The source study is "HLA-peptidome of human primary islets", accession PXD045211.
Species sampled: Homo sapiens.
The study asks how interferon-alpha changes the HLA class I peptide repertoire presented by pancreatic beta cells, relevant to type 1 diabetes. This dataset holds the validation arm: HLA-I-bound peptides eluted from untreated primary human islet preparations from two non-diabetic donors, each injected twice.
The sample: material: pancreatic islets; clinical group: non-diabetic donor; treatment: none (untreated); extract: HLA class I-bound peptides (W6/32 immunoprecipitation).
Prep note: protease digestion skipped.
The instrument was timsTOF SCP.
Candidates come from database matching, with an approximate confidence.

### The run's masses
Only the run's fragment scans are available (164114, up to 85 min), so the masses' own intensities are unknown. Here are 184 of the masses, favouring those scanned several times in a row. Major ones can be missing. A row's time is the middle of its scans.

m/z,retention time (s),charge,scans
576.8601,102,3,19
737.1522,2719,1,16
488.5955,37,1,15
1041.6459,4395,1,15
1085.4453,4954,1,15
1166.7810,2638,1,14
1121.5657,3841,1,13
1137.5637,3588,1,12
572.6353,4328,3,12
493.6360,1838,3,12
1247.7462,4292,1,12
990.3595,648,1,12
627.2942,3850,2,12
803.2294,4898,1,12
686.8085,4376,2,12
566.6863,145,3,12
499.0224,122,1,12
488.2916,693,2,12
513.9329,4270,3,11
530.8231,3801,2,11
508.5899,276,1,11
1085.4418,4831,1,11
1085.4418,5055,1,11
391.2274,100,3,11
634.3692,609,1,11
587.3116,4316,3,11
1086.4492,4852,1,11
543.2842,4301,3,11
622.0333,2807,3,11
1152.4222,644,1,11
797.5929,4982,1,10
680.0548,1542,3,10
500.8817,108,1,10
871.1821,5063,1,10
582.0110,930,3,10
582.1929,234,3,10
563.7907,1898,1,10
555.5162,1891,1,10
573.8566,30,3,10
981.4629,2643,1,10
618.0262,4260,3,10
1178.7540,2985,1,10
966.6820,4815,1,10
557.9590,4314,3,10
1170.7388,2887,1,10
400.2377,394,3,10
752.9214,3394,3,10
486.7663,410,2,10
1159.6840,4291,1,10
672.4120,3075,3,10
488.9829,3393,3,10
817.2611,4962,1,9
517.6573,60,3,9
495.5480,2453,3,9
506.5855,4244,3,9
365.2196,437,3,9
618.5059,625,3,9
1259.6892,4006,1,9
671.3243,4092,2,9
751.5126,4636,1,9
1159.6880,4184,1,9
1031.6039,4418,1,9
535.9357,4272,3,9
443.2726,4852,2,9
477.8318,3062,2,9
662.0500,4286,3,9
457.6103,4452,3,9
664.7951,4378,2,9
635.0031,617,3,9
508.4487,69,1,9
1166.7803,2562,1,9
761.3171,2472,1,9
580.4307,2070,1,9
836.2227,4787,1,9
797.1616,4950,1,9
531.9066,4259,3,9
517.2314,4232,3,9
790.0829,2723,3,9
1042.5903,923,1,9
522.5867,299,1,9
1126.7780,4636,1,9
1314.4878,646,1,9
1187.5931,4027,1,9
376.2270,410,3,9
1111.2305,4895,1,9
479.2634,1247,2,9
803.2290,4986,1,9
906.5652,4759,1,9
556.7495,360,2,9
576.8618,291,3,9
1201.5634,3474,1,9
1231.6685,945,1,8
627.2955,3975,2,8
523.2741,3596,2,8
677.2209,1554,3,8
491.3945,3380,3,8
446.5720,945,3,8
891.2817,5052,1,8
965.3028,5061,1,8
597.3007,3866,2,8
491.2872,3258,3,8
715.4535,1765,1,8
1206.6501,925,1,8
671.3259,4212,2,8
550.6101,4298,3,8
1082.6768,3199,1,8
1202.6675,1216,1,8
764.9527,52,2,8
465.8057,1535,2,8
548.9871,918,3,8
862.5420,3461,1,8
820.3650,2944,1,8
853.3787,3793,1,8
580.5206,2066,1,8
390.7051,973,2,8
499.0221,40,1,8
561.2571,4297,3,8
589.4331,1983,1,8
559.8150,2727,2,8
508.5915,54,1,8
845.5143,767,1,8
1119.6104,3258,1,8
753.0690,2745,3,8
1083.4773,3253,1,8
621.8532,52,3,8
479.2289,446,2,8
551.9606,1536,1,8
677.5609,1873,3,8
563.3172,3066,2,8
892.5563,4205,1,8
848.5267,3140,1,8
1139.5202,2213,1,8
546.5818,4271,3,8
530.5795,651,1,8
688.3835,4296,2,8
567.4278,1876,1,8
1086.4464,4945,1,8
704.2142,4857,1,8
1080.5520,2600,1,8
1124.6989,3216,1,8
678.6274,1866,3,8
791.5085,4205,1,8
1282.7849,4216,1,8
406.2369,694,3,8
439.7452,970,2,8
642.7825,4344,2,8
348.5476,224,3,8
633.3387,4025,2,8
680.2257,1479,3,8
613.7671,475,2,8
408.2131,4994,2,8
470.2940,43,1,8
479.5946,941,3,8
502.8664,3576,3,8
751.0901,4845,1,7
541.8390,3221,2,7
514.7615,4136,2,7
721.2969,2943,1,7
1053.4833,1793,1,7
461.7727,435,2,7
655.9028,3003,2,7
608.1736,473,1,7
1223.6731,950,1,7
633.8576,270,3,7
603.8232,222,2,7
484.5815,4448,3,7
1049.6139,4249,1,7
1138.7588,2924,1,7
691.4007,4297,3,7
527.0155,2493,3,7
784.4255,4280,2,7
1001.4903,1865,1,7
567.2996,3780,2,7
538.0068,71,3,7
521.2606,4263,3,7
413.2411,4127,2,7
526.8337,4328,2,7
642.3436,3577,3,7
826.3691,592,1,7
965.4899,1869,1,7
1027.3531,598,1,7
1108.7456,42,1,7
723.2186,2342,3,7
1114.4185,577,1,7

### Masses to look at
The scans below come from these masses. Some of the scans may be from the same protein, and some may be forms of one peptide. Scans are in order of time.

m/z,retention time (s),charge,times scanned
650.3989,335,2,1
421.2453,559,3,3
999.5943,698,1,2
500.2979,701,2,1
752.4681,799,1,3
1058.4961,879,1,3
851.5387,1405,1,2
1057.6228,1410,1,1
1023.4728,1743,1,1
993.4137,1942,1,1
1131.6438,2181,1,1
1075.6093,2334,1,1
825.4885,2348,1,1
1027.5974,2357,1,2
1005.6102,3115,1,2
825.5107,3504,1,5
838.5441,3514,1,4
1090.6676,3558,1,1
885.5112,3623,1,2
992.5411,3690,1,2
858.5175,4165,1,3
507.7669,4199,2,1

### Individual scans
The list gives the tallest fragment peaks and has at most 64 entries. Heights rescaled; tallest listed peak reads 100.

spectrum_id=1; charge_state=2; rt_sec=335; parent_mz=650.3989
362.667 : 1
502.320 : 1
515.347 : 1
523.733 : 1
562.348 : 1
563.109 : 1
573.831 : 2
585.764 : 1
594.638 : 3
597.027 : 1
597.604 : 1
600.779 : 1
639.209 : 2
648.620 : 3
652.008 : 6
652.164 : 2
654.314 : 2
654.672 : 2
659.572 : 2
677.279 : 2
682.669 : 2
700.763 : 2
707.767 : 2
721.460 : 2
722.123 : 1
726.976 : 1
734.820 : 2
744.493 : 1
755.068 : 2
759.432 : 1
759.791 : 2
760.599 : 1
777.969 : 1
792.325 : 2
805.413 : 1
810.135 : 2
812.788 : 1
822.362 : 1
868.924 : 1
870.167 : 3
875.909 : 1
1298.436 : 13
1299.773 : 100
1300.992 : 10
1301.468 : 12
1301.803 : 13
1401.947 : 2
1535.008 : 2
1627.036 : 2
Possible peptides: no peptide assigned

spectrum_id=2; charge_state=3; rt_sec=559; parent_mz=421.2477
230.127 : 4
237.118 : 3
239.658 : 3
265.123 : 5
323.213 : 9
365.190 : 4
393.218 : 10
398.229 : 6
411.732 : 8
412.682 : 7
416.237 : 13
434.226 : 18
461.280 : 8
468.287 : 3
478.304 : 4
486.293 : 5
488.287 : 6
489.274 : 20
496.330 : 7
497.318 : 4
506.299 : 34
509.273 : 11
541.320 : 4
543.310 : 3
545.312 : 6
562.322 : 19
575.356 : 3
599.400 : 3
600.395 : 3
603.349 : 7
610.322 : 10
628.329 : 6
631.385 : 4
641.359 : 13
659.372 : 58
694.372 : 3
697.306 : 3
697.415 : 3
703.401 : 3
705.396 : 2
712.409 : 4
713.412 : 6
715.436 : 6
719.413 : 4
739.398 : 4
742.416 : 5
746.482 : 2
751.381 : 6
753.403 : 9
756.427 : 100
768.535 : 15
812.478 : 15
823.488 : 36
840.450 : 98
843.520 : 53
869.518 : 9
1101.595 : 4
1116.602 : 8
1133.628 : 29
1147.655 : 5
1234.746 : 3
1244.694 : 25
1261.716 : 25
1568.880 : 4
Possible peptides:
1. KTYIPPKGETK - 0.99
Assigned peaks: 265.123 [int(TY)], 323.213 [int(PPK)], 393.218 [b3], 434.226 [y4], 478.304 [a4], 488.287 [b4-H2O], 489.274 [b4-NH3], 506.299 [b4], 509.273 [int(PPKGE)], 562.322 [y5], 575.356 [a5], 603.349 [b5], 610.322 [int(PPKGET)], 641.359 [y6-H2O], 659.372 [y6], 739.398 [y7-NH3], 756.427 [y7], 869.518 [y8], 1116.602 [y10-NH3], 1133.628 [y10], 1261.716 [precursor]

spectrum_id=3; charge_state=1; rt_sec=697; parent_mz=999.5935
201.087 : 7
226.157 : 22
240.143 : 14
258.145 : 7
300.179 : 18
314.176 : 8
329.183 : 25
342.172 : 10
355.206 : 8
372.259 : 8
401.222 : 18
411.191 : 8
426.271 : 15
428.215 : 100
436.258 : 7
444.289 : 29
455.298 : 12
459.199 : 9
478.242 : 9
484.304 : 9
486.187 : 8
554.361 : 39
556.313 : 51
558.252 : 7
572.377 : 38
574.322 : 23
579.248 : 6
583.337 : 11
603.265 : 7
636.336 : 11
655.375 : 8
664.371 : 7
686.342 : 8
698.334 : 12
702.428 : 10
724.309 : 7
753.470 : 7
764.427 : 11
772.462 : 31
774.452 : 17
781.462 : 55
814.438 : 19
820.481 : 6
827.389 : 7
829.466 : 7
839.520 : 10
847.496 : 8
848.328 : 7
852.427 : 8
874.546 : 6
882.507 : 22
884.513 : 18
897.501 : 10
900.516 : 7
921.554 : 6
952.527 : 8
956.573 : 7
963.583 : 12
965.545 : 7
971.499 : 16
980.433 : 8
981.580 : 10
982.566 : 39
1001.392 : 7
Possible peptides:
1. NLAEKPKTV - 0.99
Assigned peaks: 201.087 [int(AE)], 226.157 [int(KP)], 258.145 [int(EK)], 314.176 [int(LAE)], 329.183 [int(AEK)], 355.206 [int(EKP)], 411.191 [b4-NH3], 426.271 [y4-H2O], 428.215 [b4], 444.289 [y4], 455.298 [int(KPKT)], 554.361 [y5-H2O], 556.313 [b5], 572.377 [y5], 636.336 [b6-NH3], 753.470 [a7], 764.427 [b7-NH3], 772.462 [y7], 781.462 [b7], 882.507 [b8], 981.580 [precursor-H2O], 982.566 [precursor-NH3]

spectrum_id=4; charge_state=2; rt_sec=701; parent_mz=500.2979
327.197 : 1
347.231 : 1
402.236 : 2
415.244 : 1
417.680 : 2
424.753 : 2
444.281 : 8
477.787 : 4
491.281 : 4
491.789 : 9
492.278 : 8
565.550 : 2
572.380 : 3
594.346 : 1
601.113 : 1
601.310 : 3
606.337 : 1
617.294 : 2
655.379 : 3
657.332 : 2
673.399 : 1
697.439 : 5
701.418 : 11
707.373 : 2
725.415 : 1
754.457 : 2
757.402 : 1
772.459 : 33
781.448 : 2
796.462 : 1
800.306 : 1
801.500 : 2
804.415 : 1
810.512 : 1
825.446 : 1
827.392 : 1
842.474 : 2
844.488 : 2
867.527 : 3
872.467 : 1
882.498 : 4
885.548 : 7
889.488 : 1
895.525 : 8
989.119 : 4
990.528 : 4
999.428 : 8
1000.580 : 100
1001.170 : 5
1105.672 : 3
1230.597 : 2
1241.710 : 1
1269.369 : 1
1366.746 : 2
Same neutral mass as scan 3, at another charge and at about the same time. Shared peaks include scan 3's b7, b8, y4, y5 and y7.
Possible peptides:
1. NLAEKPKTV - 0.99
Assigned peaks: 327.197 [b6 2+], 347.231 [y3], 444.281 [y4], 491.281 [precursor-H2O 2+], 491.789 [precursor-NH3 2+], 572.380 [y5], 701.418 [y6], 754.457 [y7-H2O], 772.459 [y7], 781.448 [b7], 867.527 [y8-H2O], 882.498 [b8], 885.548 [y8]

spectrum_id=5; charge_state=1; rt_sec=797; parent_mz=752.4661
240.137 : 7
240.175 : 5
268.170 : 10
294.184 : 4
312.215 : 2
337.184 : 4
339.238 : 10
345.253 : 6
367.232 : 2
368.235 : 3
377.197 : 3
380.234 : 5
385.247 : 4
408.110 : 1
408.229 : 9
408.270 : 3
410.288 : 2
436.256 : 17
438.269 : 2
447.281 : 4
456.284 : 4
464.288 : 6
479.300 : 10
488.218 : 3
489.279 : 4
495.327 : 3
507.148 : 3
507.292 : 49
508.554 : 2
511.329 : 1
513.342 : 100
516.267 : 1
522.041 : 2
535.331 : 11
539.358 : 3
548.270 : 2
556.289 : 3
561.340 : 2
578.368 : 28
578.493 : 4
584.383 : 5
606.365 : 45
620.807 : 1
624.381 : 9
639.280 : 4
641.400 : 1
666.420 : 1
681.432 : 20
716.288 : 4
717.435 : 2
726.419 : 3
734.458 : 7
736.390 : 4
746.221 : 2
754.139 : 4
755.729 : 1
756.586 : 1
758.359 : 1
Possible peptides:
1. APAPAVVK - 0.99
Assigned peaks: 240.137 [b3], 268.170 [int(PAV)], 337.184 [b4], 345.253 [y3], 367.232 [int(PAVV)], 380.234 [a5], 408.229 [b5], 436.256 [int(PAPAV)], 479.300 [a6], 489.279 [b6-H2O], 507.292 [b6], 513.342 [y5], 535.331 [int(PAPAVV)], 578.368 [a7], 584.383 [y6], 606.365 [b7], 681.432 [y7], 734.458 [precursor-H2O]

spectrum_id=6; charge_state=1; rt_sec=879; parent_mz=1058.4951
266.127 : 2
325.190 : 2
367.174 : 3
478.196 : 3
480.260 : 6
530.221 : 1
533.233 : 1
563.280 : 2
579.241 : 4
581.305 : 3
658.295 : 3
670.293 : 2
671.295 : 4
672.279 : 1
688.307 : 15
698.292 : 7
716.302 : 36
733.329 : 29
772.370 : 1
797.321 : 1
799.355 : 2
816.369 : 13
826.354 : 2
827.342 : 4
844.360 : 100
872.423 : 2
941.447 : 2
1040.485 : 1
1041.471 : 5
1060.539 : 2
Possible peptides:
1. GEYQTHQPV - 0.99
Assigned peaks: 266.127 [int(HQ)], 325.190 [y3-H2O], 367.174 [int(QTH)], 478.196 [b4], 480.260 [y4], 579.241 [b5], 581.305 [y5], 688.307 [a6], 698.292 [b6-H2O], 716.302 [b6], 816.369 [a7], 826.354 [b7-H2O], 827.342 [b7-NH3], 844.360 [b7], 872.423 [y7], 1040.485 [precursor-H2O], 1041.471 [precursor-NH3]

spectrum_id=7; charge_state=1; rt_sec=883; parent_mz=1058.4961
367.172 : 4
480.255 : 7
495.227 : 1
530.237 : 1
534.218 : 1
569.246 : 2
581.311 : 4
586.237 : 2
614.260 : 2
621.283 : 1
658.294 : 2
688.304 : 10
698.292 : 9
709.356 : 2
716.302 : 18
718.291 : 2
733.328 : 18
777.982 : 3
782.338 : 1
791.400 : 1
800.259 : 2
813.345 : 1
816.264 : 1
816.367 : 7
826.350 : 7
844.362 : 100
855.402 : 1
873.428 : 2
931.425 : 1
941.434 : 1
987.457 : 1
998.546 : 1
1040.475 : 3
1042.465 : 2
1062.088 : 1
Same precursor as scan 6 and at about the same time. Shared peaks include scan 6's b6, b7, y4 and y5.
Possible peptides:
1. GEYQTHQPV - 0.99
Assigned peaks: 367.172 [int(QTH)], 480.255 [y4], 495.227 [int(QTHQ)], 530.237 [int(YQTH)], 581.311 [y5], 688.304 [a6], 698.292 [b6-H2O], 709.356 [y6], 716.302 [b6], 816.367 [a7], 826.350 [b7-H2O], 844.362 [b7], 855.402 [y7-NH3], 941.434 [b8], 1040.475 [precursor-H2O]

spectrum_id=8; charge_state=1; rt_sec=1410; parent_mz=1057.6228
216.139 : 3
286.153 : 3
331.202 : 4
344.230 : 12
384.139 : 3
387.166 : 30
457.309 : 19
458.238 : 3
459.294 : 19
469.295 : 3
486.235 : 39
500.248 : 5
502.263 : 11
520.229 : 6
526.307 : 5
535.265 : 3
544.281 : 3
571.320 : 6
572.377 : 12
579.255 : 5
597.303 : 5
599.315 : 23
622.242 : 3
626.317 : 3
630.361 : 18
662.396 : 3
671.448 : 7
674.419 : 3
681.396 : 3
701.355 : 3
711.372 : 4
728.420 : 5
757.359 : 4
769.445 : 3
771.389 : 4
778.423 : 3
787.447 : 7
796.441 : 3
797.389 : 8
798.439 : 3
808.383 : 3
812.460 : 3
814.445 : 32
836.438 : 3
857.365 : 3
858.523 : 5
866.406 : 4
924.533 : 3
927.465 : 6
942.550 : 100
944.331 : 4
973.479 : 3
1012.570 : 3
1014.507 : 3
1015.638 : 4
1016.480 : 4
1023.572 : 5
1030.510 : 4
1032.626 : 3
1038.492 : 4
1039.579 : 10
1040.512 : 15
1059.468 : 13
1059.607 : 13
Possible peptides:
1. AEWVIKSKP - 0.99
Assigned peaks: 216.139 [int(KS)], 286.153 [int(WV)], 331.202 [y3], 344.230 [int(KSK)], 387.166 [b3], 457.309 [int(IKSK)], 458.238 [a4], 459.294 [y4], 486.235 [b4], 571.320 [a5], 572.377 [y5], 599.315 [b5], 671.448 [y6], 796.441 [b7-H2O], 814.445 [b7], 924.533 [b8-H2O], 942.550 [b8], 1039.579 [precursor-H2O]

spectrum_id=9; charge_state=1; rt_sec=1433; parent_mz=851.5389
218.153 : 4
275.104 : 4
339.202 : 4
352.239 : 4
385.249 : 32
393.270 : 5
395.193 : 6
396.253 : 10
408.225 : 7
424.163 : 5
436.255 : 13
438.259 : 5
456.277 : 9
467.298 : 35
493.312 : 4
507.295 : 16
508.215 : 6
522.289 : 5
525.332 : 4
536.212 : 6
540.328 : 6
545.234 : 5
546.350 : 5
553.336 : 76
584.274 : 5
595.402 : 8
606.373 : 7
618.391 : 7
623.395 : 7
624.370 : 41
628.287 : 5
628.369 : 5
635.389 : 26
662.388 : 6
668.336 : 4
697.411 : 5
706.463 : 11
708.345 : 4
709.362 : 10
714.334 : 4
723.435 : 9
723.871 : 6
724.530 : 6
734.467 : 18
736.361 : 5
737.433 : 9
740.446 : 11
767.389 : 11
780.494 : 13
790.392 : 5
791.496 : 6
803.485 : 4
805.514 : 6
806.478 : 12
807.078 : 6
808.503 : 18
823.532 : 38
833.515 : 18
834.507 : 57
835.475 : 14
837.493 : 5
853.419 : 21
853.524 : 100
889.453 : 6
Possible peptides:
1. KVAPAPAVV - 0.99
Assigned peaks: 339.202 [int(VAPA)], 385.249 [y4], 396.253 [b4], 436.255 [int(PAPAV)], 456.277 [y5], 467.298 [b5], 546.350 [b6-H2O], 553.336 [y6], 624.370 [y7], 635.389 [b7], 706.463 [a8], 723.435 [y8], 734.467 [b8], 833.515 [precursor-H2O], 834.507 [precursor-NH3]

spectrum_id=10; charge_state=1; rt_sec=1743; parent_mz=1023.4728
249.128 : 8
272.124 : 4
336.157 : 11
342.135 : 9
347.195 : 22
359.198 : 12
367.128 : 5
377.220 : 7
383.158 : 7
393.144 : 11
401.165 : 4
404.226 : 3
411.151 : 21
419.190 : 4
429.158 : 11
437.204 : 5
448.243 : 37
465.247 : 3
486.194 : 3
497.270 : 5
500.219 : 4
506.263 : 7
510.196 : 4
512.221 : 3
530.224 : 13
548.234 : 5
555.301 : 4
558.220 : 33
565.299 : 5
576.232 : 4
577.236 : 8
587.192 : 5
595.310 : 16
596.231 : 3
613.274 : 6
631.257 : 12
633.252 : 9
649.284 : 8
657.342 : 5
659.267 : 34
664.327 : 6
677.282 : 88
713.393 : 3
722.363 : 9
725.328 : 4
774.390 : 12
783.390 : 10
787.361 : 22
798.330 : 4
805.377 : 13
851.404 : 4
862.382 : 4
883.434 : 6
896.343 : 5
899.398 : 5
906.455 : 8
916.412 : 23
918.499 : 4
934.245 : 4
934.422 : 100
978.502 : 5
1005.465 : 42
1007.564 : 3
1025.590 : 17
Possible peptides:
1. [-17.0265]-QETSFTKEA - 0.99
Assigned peaks: 249.128 [int(FT)], 336.157 [int(TSF)], 342.135 [b3], 347.195 [y3], 359.198 [int(TKE)], 377.220 [int(FTK)], 401.165 [a4], 411.151 [b4-H2O], 429.158 [b4], 437.204 [int(TSFT)], 448.243 [y4], 506.263 [int(FTKE)], 548.234 [a5], 558.220 [b5-H2O], 576.232 [b5], 595.310 [y5], 649.284 [a6], 659.267 [b6-H2O], 664.327 [y6-H2O], 677.282 [b6], 783.390 [y7], 787.361 [b7-H2O], 805.377 [b7], 916.412 [b8-H2O], 934.422 [b8], 1005.465 [precursor-H2O]

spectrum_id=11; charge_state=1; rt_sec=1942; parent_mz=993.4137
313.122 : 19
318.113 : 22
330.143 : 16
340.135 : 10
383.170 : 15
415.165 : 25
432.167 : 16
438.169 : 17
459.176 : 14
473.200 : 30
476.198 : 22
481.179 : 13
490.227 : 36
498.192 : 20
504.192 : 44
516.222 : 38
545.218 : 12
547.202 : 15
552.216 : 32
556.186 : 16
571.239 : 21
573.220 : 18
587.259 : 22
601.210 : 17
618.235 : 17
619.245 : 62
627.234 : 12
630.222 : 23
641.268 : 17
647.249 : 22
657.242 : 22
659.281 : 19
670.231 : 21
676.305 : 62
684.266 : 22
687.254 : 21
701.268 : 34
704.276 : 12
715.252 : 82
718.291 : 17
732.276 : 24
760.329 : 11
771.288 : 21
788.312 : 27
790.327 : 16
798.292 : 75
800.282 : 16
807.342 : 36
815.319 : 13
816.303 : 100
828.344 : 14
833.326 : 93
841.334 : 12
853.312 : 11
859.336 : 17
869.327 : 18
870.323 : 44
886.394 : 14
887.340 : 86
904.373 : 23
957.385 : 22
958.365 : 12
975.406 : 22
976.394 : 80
Possible peptides:
1. GEMWNNTAA - 0.99
Assigned peaks: 318.113 [b3], 330.143 [int(NNT)], 432.167 [int(MWN)], 473.200 [y5-NH3], 476.198 [a4], 490.227 [y5], 504.192 [b4], 516.222 [int(WNNT)], 601.210 [b5-NH3], 618.235 [b5], 659.281 [y6-NH3], 676.305 [y6], 704.276 [a6], 715.252 [b6-NH3], 732.276 [b6], 790.327 [y7-NH3], 807.342 [y7], 815.319 [b7-H2O], 816.303 [b7-NH3], 833.326 [b7], 887.340 [b8-NH3], 975.406 [precursor-H2O], 976.394 [precursor-NH3]

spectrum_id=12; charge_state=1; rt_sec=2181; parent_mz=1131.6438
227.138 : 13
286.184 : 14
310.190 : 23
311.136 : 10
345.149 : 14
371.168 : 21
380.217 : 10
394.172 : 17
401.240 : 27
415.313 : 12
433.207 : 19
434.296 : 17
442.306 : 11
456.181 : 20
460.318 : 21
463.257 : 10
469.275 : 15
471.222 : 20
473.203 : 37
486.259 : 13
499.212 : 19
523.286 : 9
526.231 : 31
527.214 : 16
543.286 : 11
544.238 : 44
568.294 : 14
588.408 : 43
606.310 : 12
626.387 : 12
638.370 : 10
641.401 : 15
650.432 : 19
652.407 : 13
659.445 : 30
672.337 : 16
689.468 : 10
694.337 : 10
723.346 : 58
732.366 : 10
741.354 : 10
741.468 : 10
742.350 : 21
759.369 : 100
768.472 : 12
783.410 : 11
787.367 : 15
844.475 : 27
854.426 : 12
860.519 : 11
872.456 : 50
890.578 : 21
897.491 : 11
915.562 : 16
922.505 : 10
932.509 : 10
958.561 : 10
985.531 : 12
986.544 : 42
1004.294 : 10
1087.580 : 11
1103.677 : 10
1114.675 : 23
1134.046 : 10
Possible peptides:
1. SEQQAKSLLK - 0.99
Assigned peaks: 345.149 [b3], 442.306 [y4-H2O], 460.318 [y4], 473.203 [b4], 526.231 [b5-H2O], 527.214 [b5-NH3], 544.238 [b5], 588.408 [y5], 659.445 [y6], 672.337 [b6], 741.354 [b7-H2O], 742.350 [b7-NH3], 759.369 [b7], 854.426 [b8-H2O], 872.456 [b8], 915.562 [y8], 985.531 [b9]

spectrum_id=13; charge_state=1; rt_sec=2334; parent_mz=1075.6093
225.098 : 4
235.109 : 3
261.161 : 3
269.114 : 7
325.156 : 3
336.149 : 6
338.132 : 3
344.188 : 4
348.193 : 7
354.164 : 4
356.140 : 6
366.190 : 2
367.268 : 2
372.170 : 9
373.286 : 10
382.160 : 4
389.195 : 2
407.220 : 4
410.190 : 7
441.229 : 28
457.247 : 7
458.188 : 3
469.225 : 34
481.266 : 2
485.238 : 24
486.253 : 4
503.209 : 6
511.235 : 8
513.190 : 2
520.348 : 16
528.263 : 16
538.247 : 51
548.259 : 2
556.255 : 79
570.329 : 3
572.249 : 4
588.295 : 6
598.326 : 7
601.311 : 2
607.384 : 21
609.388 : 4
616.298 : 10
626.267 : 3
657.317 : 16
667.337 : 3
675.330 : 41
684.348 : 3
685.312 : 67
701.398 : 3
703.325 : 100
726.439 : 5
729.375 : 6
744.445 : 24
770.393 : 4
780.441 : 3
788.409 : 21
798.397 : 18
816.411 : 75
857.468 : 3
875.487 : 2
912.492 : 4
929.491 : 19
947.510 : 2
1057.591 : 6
Possible peptides:
1. SLMHSFILK - 0.99
Assigned peaks: 225.098 [int(HS)], 235.109 [int(SF)], 261.161 [int(FI)], 338.132 [int(MHS-H2O)], 348.193 [int(SFI)], 356.140 [int(MHS)], 372.170 [int(HSF)], 373.286 [y3], 441.229 [a4], 469.225 [b4], 503.209 [int(MHSF)], 520.348 [y4], 528.263 [a5], 538.247 [b5-H2O], 556.255 [b5], 607.384 [y5], 675.330 [a6], 685.312 [b6-H2O], 703.325 [b6], 726.439 [y6-H2O], 744.445 [y6], 788.409 [a7], 798.397 [b7-H2O], 816.411 [b7], 857.468 [y7-H2O], 875.487 [y7], 929.491 [b8], 1057.591 [precursor-H2O]

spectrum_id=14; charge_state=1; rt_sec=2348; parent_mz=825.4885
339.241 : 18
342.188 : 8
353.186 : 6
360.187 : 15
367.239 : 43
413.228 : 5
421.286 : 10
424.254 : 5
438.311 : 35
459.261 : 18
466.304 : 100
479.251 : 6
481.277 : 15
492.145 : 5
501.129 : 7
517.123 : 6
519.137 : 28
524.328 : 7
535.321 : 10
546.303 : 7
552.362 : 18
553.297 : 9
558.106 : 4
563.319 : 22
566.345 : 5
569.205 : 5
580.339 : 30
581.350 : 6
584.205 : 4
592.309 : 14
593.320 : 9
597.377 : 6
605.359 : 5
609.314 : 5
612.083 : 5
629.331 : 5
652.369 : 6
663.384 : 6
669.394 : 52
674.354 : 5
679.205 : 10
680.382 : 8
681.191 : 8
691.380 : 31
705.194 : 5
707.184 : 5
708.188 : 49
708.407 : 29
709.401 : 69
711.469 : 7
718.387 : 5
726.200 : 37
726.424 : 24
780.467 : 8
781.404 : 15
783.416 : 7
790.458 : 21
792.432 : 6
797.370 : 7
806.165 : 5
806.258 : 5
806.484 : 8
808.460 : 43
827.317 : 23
Possible peptides:
1. VGPLVNQV - 0.95
Assigned peaks: 339.241 [a4], 360.187 [y3], 367.239 [b4], 424.254 [int(PLVN)], 438.311 [a5], 459.261 [y4], 466.304 [b5], 563.319 [b6-NH3], 580.339 [b6], 581.350 [b6 iso1], 652.369 [y6-NH3], 669.394 [y6], 691.380 [b7-NH3], 708.407 [b7], 709.401 [y7-NH3], 726.424 [y7], 808.460 [precursor-NH3]

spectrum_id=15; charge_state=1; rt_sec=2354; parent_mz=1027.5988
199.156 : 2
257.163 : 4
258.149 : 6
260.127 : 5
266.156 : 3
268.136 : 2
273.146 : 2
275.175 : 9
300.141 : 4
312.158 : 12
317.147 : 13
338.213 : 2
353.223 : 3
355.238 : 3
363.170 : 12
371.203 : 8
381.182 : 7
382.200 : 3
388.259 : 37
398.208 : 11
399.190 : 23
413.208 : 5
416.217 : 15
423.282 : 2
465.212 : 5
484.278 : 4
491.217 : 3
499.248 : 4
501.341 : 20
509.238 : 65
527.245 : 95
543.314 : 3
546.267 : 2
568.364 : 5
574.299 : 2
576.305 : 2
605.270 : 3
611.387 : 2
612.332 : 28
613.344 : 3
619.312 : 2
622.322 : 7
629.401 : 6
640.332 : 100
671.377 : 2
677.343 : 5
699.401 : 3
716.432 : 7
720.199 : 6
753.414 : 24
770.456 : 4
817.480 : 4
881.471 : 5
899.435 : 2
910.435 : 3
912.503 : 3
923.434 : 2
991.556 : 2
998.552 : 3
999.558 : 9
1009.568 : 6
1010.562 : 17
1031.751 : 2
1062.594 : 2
Possible peptides:
1. [-17.0265]-QVTSQILQK - 0.99
Assigned peaks: 257.163 [y2-H2O], 275.175 [y2], 312.158 [b3], 317.147 [int(TSQ)], 355.238 [int(QIL)], 381.182 [b4-H2O], 388.259 [y3], 399.190 [b4], 416.217 [int(VTSQ)], 499.248 [a5], 501.341 [y4], 509.238 [b5-H2O], 527.245 [b5], 612.332 [a6], 613.344 [a6 iso1], 622.322 [b6-H2O], 629.401 [y5], 640.332 [b6], 699.401 [y6-NH3], 716.432 [y6], 753.414 [b7], 817.480 [y7], 881.471 [b8], 1009.568 [precursor-H2O], 1010.562 [precursor-NH3]

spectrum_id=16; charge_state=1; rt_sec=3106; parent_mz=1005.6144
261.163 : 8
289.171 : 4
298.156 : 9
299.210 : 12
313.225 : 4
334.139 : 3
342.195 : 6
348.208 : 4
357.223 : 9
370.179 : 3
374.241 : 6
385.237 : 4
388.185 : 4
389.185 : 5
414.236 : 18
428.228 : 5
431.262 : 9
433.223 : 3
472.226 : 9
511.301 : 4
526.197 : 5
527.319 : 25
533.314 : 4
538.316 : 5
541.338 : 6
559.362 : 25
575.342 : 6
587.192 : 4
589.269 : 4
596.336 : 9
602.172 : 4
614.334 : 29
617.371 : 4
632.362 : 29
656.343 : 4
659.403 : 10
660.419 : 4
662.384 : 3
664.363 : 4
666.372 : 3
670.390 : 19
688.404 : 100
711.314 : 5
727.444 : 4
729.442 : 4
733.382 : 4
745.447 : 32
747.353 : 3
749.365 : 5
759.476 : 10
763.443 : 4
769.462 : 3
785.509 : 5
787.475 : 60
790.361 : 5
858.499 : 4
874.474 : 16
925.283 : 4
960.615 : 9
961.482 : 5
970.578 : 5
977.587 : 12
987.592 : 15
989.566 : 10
Possible peptides:
1. FLLGKEVSL - 0.99
Assigned peaks: 261.163 [b2], 299.210 [int(LGK)], 374.241 [b3], 414.236 [int(GKEV)], 431.262 [b4], 559.362 [b5], 575.342 [y5], 632.362 [y6], 670.390 [b6-H2O], 688.404 [b6], 727.444 [y7-H2O], 745.447 [y7], 759.476 [a7], 769.462 [b7-H2O], 787.475 [b7], 987.592 [precursor-H2O]

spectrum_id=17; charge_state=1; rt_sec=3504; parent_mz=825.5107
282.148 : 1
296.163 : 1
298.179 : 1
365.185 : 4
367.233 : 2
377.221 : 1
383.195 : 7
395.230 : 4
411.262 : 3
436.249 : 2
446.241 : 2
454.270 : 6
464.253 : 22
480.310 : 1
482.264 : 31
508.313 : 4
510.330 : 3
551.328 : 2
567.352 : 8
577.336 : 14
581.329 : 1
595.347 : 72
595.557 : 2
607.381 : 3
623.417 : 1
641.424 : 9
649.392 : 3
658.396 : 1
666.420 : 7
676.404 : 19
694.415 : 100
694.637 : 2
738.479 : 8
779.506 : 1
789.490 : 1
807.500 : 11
Possible peptides:
1. SPPTVLVI - 0.98
Assigned peaks: 282.148 [b3], 296.163 [int(PPT)], 298.179 [int(PTV)], 365.185 [b4-H2O], 383.195 [b4], 395.230 [int(PPTV)], 411.262 [int(PTVL)], 454.270 [a5], 464.253 [b5-H2O], 482.264 [b5], 508.313 [int(PPTVL)], 510.330 [int(PTVLV)], 567.352 [a6], 577.336 [b6-H2O], 595.347 [b6], 607.381 [int(PPTVLV)], 623.417 [y6-H2O], 641.424 [y6], 666.420 [a7], 676.404 [b7-H2O], 694.415 [b7], 738.479 [y7], 807.500 [precursor-H2O]

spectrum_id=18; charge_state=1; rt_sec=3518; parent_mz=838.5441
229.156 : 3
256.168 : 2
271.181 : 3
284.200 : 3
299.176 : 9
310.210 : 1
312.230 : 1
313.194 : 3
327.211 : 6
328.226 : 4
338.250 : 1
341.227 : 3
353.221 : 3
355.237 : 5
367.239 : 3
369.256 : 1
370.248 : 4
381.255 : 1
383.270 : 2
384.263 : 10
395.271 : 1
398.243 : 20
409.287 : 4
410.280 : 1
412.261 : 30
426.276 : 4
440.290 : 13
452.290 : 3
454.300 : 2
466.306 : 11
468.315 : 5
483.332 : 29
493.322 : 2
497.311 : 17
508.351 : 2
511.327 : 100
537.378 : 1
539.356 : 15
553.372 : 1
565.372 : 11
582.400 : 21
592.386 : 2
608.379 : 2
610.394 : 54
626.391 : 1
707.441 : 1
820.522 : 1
Possible peptides:
1. VLAAGVVPL - 0.85
2. LVAQVVPI - 0.05
The evidence is split between these peptides.
Assigned peaks, assuming the first: 229.156 [y2], 256.168 [int(LAA)], 284.200 [b3], 299.176 [int(AAGV)], 310.210 [y3-H2O], 313.194 [int(LAAG)], 328.226 [y3], 353.221 [int(GVVP)], 355.237 [b4], 384.263 [a5], 409.287 [y4-H2O], 412.261 [b5], 483.332 [a6], 493.322 [b6-H2O], 511.327 [b6], 582.400 [a7], 592.386 [b7-H2O], 610.394 [b7], 626.391 [y7], 707.441 [b8], 820.522 [precursor-H2O]

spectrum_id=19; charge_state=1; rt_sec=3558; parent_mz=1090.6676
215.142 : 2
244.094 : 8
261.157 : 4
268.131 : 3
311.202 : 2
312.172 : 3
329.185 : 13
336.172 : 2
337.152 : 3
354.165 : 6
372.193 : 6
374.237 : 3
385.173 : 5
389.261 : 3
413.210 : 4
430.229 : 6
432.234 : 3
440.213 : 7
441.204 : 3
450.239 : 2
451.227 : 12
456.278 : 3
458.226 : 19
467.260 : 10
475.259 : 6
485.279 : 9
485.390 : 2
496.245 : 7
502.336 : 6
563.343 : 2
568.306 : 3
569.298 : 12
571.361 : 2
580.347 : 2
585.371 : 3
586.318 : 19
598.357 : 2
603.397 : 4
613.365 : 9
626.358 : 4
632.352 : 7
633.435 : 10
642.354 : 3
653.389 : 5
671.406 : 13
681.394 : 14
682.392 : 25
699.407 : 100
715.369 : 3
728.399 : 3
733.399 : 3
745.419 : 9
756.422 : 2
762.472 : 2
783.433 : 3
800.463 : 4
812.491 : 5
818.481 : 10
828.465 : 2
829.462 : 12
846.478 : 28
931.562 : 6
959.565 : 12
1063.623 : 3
Possible peptides:
1. TLNEKLFLL - 0.99
Assigned peaks: 215.142 [b2], 244.094 [int(NE)], 261.157 [int(LF)], 329.185 [b3], 372.193 [int(NEK)], 389.261 [int(KLF)], 430.229 [a4], 440.213 [b4-H2O], 441.204 [b4-NH3], 458.226 [b4], 485.279 [int(LNEK)], 502.336 [int(KLFL)], 568.306 [b5-H2O], 569.298 [b5-NH3], 586.318 [b5], 633.435 [y5], 671.406 [a6], 681.394 [b6-H2O], 682.392 [b6-NH3], 699.407 [b6], 762.472 [y6], 818.481 [a7], 828.465 [b7-H2O], 829.462 [b7-NH3], 846.478 [b7], 931.562 [a8], 959.565 [b8]

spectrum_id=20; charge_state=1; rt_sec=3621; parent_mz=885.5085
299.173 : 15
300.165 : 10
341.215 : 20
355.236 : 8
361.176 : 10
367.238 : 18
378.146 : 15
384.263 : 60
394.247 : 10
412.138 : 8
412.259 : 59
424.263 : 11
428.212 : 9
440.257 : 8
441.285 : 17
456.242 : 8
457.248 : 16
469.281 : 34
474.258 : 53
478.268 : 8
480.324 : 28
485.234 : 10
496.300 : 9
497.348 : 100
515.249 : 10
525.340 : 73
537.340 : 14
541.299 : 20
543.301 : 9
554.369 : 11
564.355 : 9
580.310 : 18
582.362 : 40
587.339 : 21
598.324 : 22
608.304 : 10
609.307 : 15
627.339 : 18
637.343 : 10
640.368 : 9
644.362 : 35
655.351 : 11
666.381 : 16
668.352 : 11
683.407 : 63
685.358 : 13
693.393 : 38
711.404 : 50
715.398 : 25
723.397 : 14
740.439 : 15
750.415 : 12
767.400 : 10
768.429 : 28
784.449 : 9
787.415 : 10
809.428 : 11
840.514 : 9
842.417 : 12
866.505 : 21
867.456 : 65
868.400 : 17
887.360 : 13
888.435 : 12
Possible peptides:
1. GLAGLLGEGV - 0.99
Assigned peaks: 299.173 [b4], 341.215 [int(GLLG)], 355.236 [int(LAGL)], 361.176 [y4], 384.263 [a5], 394.247 [b5-H2O], 412.259 [b5], 456.242 [y5-H2O], 474.258 [y5], 497.348 [a6], 525.340 [b6], 554.369 [a7], 564.355 [b7-H2O], 582.362 [b7], 587.339 [y6], 644.362 [y7], 683.407 [a8], 693.393 [b8-H2O], 711.404 [b8], 715.398 [y8], 740.439 [a9], 750.415 [b9-H2O], 768.429 [b9]

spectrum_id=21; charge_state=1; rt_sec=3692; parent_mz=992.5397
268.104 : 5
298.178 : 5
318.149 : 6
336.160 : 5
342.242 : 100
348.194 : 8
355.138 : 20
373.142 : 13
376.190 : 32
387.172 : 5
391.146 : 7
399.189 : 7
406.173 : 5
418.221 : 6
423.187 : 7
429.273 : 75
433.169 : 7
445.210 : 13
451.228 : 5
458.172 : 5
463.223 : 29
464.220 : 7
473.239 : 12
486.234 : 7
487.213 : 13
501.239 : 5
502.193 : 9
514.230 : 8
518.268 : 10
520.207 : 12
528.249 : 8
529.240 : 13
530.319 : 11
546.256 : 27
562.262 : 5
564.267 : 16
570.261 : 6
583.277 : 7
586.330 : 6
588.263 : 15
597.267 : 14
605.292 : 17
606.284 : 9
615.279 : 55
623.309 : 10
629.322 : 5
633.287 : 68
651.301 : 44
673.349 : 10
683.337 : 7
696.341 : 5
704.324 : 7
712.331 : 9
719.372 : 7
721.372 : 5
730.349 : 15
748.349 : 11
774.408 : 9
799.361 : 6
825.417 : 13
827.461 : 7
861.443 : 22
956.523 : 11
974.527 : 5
Possible peptides:
1. FLDSTSPLL - 0.99
Assigned peaks: 298.178 [int(SPL)], 342.242 [y3], 348.194 [a3], 376.190 [b3], 391.146 [int(DSTS)], 429.273 [y4], 445.210 [b4-H2O], 463.223 [b4], 464.220 [b4 iso1], 530.319 [y5], 546.256 [b5-H2O], 564.267 [b5], 623.309 [a6], 633.287 [b6-H2O], 651.301 [b6], 730.349 [b7-H2O], 748.349 [b7], 827.461 [y8-H2O], 861.443 [b8], 974.527 [precursor-H2O]

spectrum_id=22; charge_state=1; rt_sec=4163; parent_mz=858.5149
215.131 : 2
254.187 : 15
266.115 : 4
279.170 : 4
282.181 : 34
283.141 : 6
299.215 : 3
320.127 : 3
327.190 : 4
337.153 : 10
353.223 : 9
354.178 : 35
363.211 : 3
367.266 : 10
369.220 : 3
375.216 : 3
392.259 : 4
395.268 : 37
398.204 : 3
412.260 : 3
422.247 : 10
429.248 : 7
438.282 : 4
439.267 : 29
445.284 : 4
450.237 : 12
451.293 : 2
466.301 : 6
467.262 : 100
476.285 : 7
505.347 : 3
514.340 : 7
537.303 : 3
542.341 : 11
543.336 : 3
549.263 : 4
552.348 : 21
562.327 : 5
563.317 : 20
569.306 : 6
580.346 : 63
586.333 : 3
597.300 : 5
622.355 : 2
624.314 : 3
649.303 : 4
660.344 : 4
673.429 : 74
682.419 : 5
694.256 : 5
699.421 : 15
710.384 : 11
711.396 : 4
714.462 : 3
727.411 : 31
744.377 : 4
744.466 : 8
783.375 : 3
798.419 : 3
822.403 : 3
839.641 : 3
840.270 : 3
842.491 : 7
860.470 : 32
Possible peptides:
1. NAPAIIFI - 0.99
Assigned peaks: 279.170 [y2], 282.181 [int(PAI)], 283.141 [b3], 337.153 [b4-NH3], 353.223 [int(APAI)], 354.178 [b4], 392.259 [y3], 395.268 [int(PAII)], 439.267 [a5], 445.284 [int(AIIF)], 450.237 [b5-NH3], 467.262 [b5], 542.341 [int(PAIIF)], 543.336 [int(PAIIF) iso1], 552.348 [a6], 563.317 [b6-NH3], 580.346 [b6], 673.429 [y6], 699.421 [a7], 710.384 [b7-NH3], 711.396 [b7-NH3 iso1], 727.411 [b7], 744.466 [y7]

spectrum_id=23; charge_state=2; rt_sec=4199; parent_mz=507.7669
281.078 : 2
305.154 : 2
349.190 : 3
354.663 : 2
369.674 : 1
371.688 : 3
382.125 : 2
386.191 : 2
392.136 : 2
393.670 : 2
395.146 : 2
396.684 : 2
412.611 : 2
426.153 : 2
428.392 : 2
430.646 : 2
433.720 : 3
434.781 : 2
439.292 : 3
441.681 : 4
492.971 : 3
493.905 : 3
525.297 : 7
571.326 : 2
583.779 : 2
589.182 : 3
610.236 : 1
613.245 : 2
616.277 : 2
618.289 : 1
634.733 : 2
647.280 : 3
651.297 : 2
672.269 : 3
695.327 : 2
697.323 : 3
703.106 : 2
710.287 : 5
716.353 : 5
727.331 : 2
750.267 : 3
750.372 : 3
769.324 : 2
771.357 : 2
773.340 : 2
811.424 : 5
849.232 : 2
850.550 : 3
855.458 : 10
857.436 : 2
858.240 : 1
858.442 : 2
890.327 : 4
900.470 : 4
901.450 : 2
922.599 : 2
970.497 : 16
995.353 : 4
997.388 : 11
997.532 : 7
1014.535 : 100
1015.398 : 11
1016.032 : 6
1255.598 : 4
Possible peptides: unassigned

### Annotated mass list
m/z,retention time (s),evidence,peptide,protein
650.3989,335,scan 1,unknown,-
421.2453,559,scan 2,KTYIPPKGETK,HMGB1 (or a close relative)
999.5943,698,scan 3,NLAEKPKTV,ECPAS
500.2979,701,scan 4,NLAEKPKTV,ECPAS
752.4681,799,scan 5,APAPAVVK,RPL7A
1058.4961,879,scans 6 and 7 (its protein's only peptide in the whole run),GEYQTHQPV,BAG3 (rests on one peptide)
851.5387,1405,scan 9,KVAPAPAVV,RPL7A
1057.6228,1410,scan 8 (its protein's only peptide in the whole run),AEWVIKSKP,ARHGAP18 (rests on one peptide)
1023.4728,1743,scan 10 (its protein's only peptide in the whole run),[-17.0265]-QETSFTKEA,TPT1 (or a close relative) (rests on one peptide)
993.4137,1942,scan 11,GEMWNNTAA,HMGB1 (or a close relative)
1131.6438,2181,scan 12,SEQQAKSLLK,STAT5A (or a close relative)
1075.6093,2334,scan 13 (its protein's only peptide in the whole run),SLMHSFILK,DYNLRB1 (rests on one peptide)
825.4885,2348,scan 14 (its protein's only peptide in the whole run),VGPLVNQV,CFB (rests on one peptide)
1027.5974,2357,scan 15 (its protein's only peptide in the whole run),[-17.0265]-QVTSQILQK,HDGFL2 (rests on one peptide)
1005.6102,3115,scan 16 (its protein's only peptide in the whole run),FLLGKEVSL,TBC1D9B (rests on one peptide)
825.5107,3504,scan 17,SPPTVLVI,NAXE
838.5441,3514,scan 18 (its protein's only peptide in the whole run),VLAAGVVPL,LIF (rests on one peptide)
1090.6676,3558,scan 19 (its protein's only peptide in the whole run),TLNEKLFLL,TRPC1 (rests on one peptide)
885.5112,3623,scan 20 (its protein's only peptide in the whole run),GLAGLLGEGV,PSMD13 (rests on one peptide)
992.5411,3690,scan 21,FLDSTSPLL,ECPAS
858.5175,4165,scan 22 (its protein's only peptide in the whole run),NAPAIIFI,VCP (or a close relative) (rests on one peptide)
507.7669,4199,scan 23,unknown,-

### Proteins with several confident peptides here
- Scans 2 and 11: 2 peptides of High mobility group protein B1 (HMGB1, P09429). These scans cover residues 76-86 and 130-138 of its 215 residues. Each could also come from a close relative.
- Scans 3, 4 and 21: 2 peptides of Proteasome adapter and scaffold protein ECM29 (ECPAS, Q5VYK3). These scans cover residues 162-170 and 801-809 of its 1845 residues.
- Scans 5 and 9: 2 peptides of Large ribosomal subunit protein eL8 (RPL7A, P62424). These scans cover residues 11-20 of its 266 residues.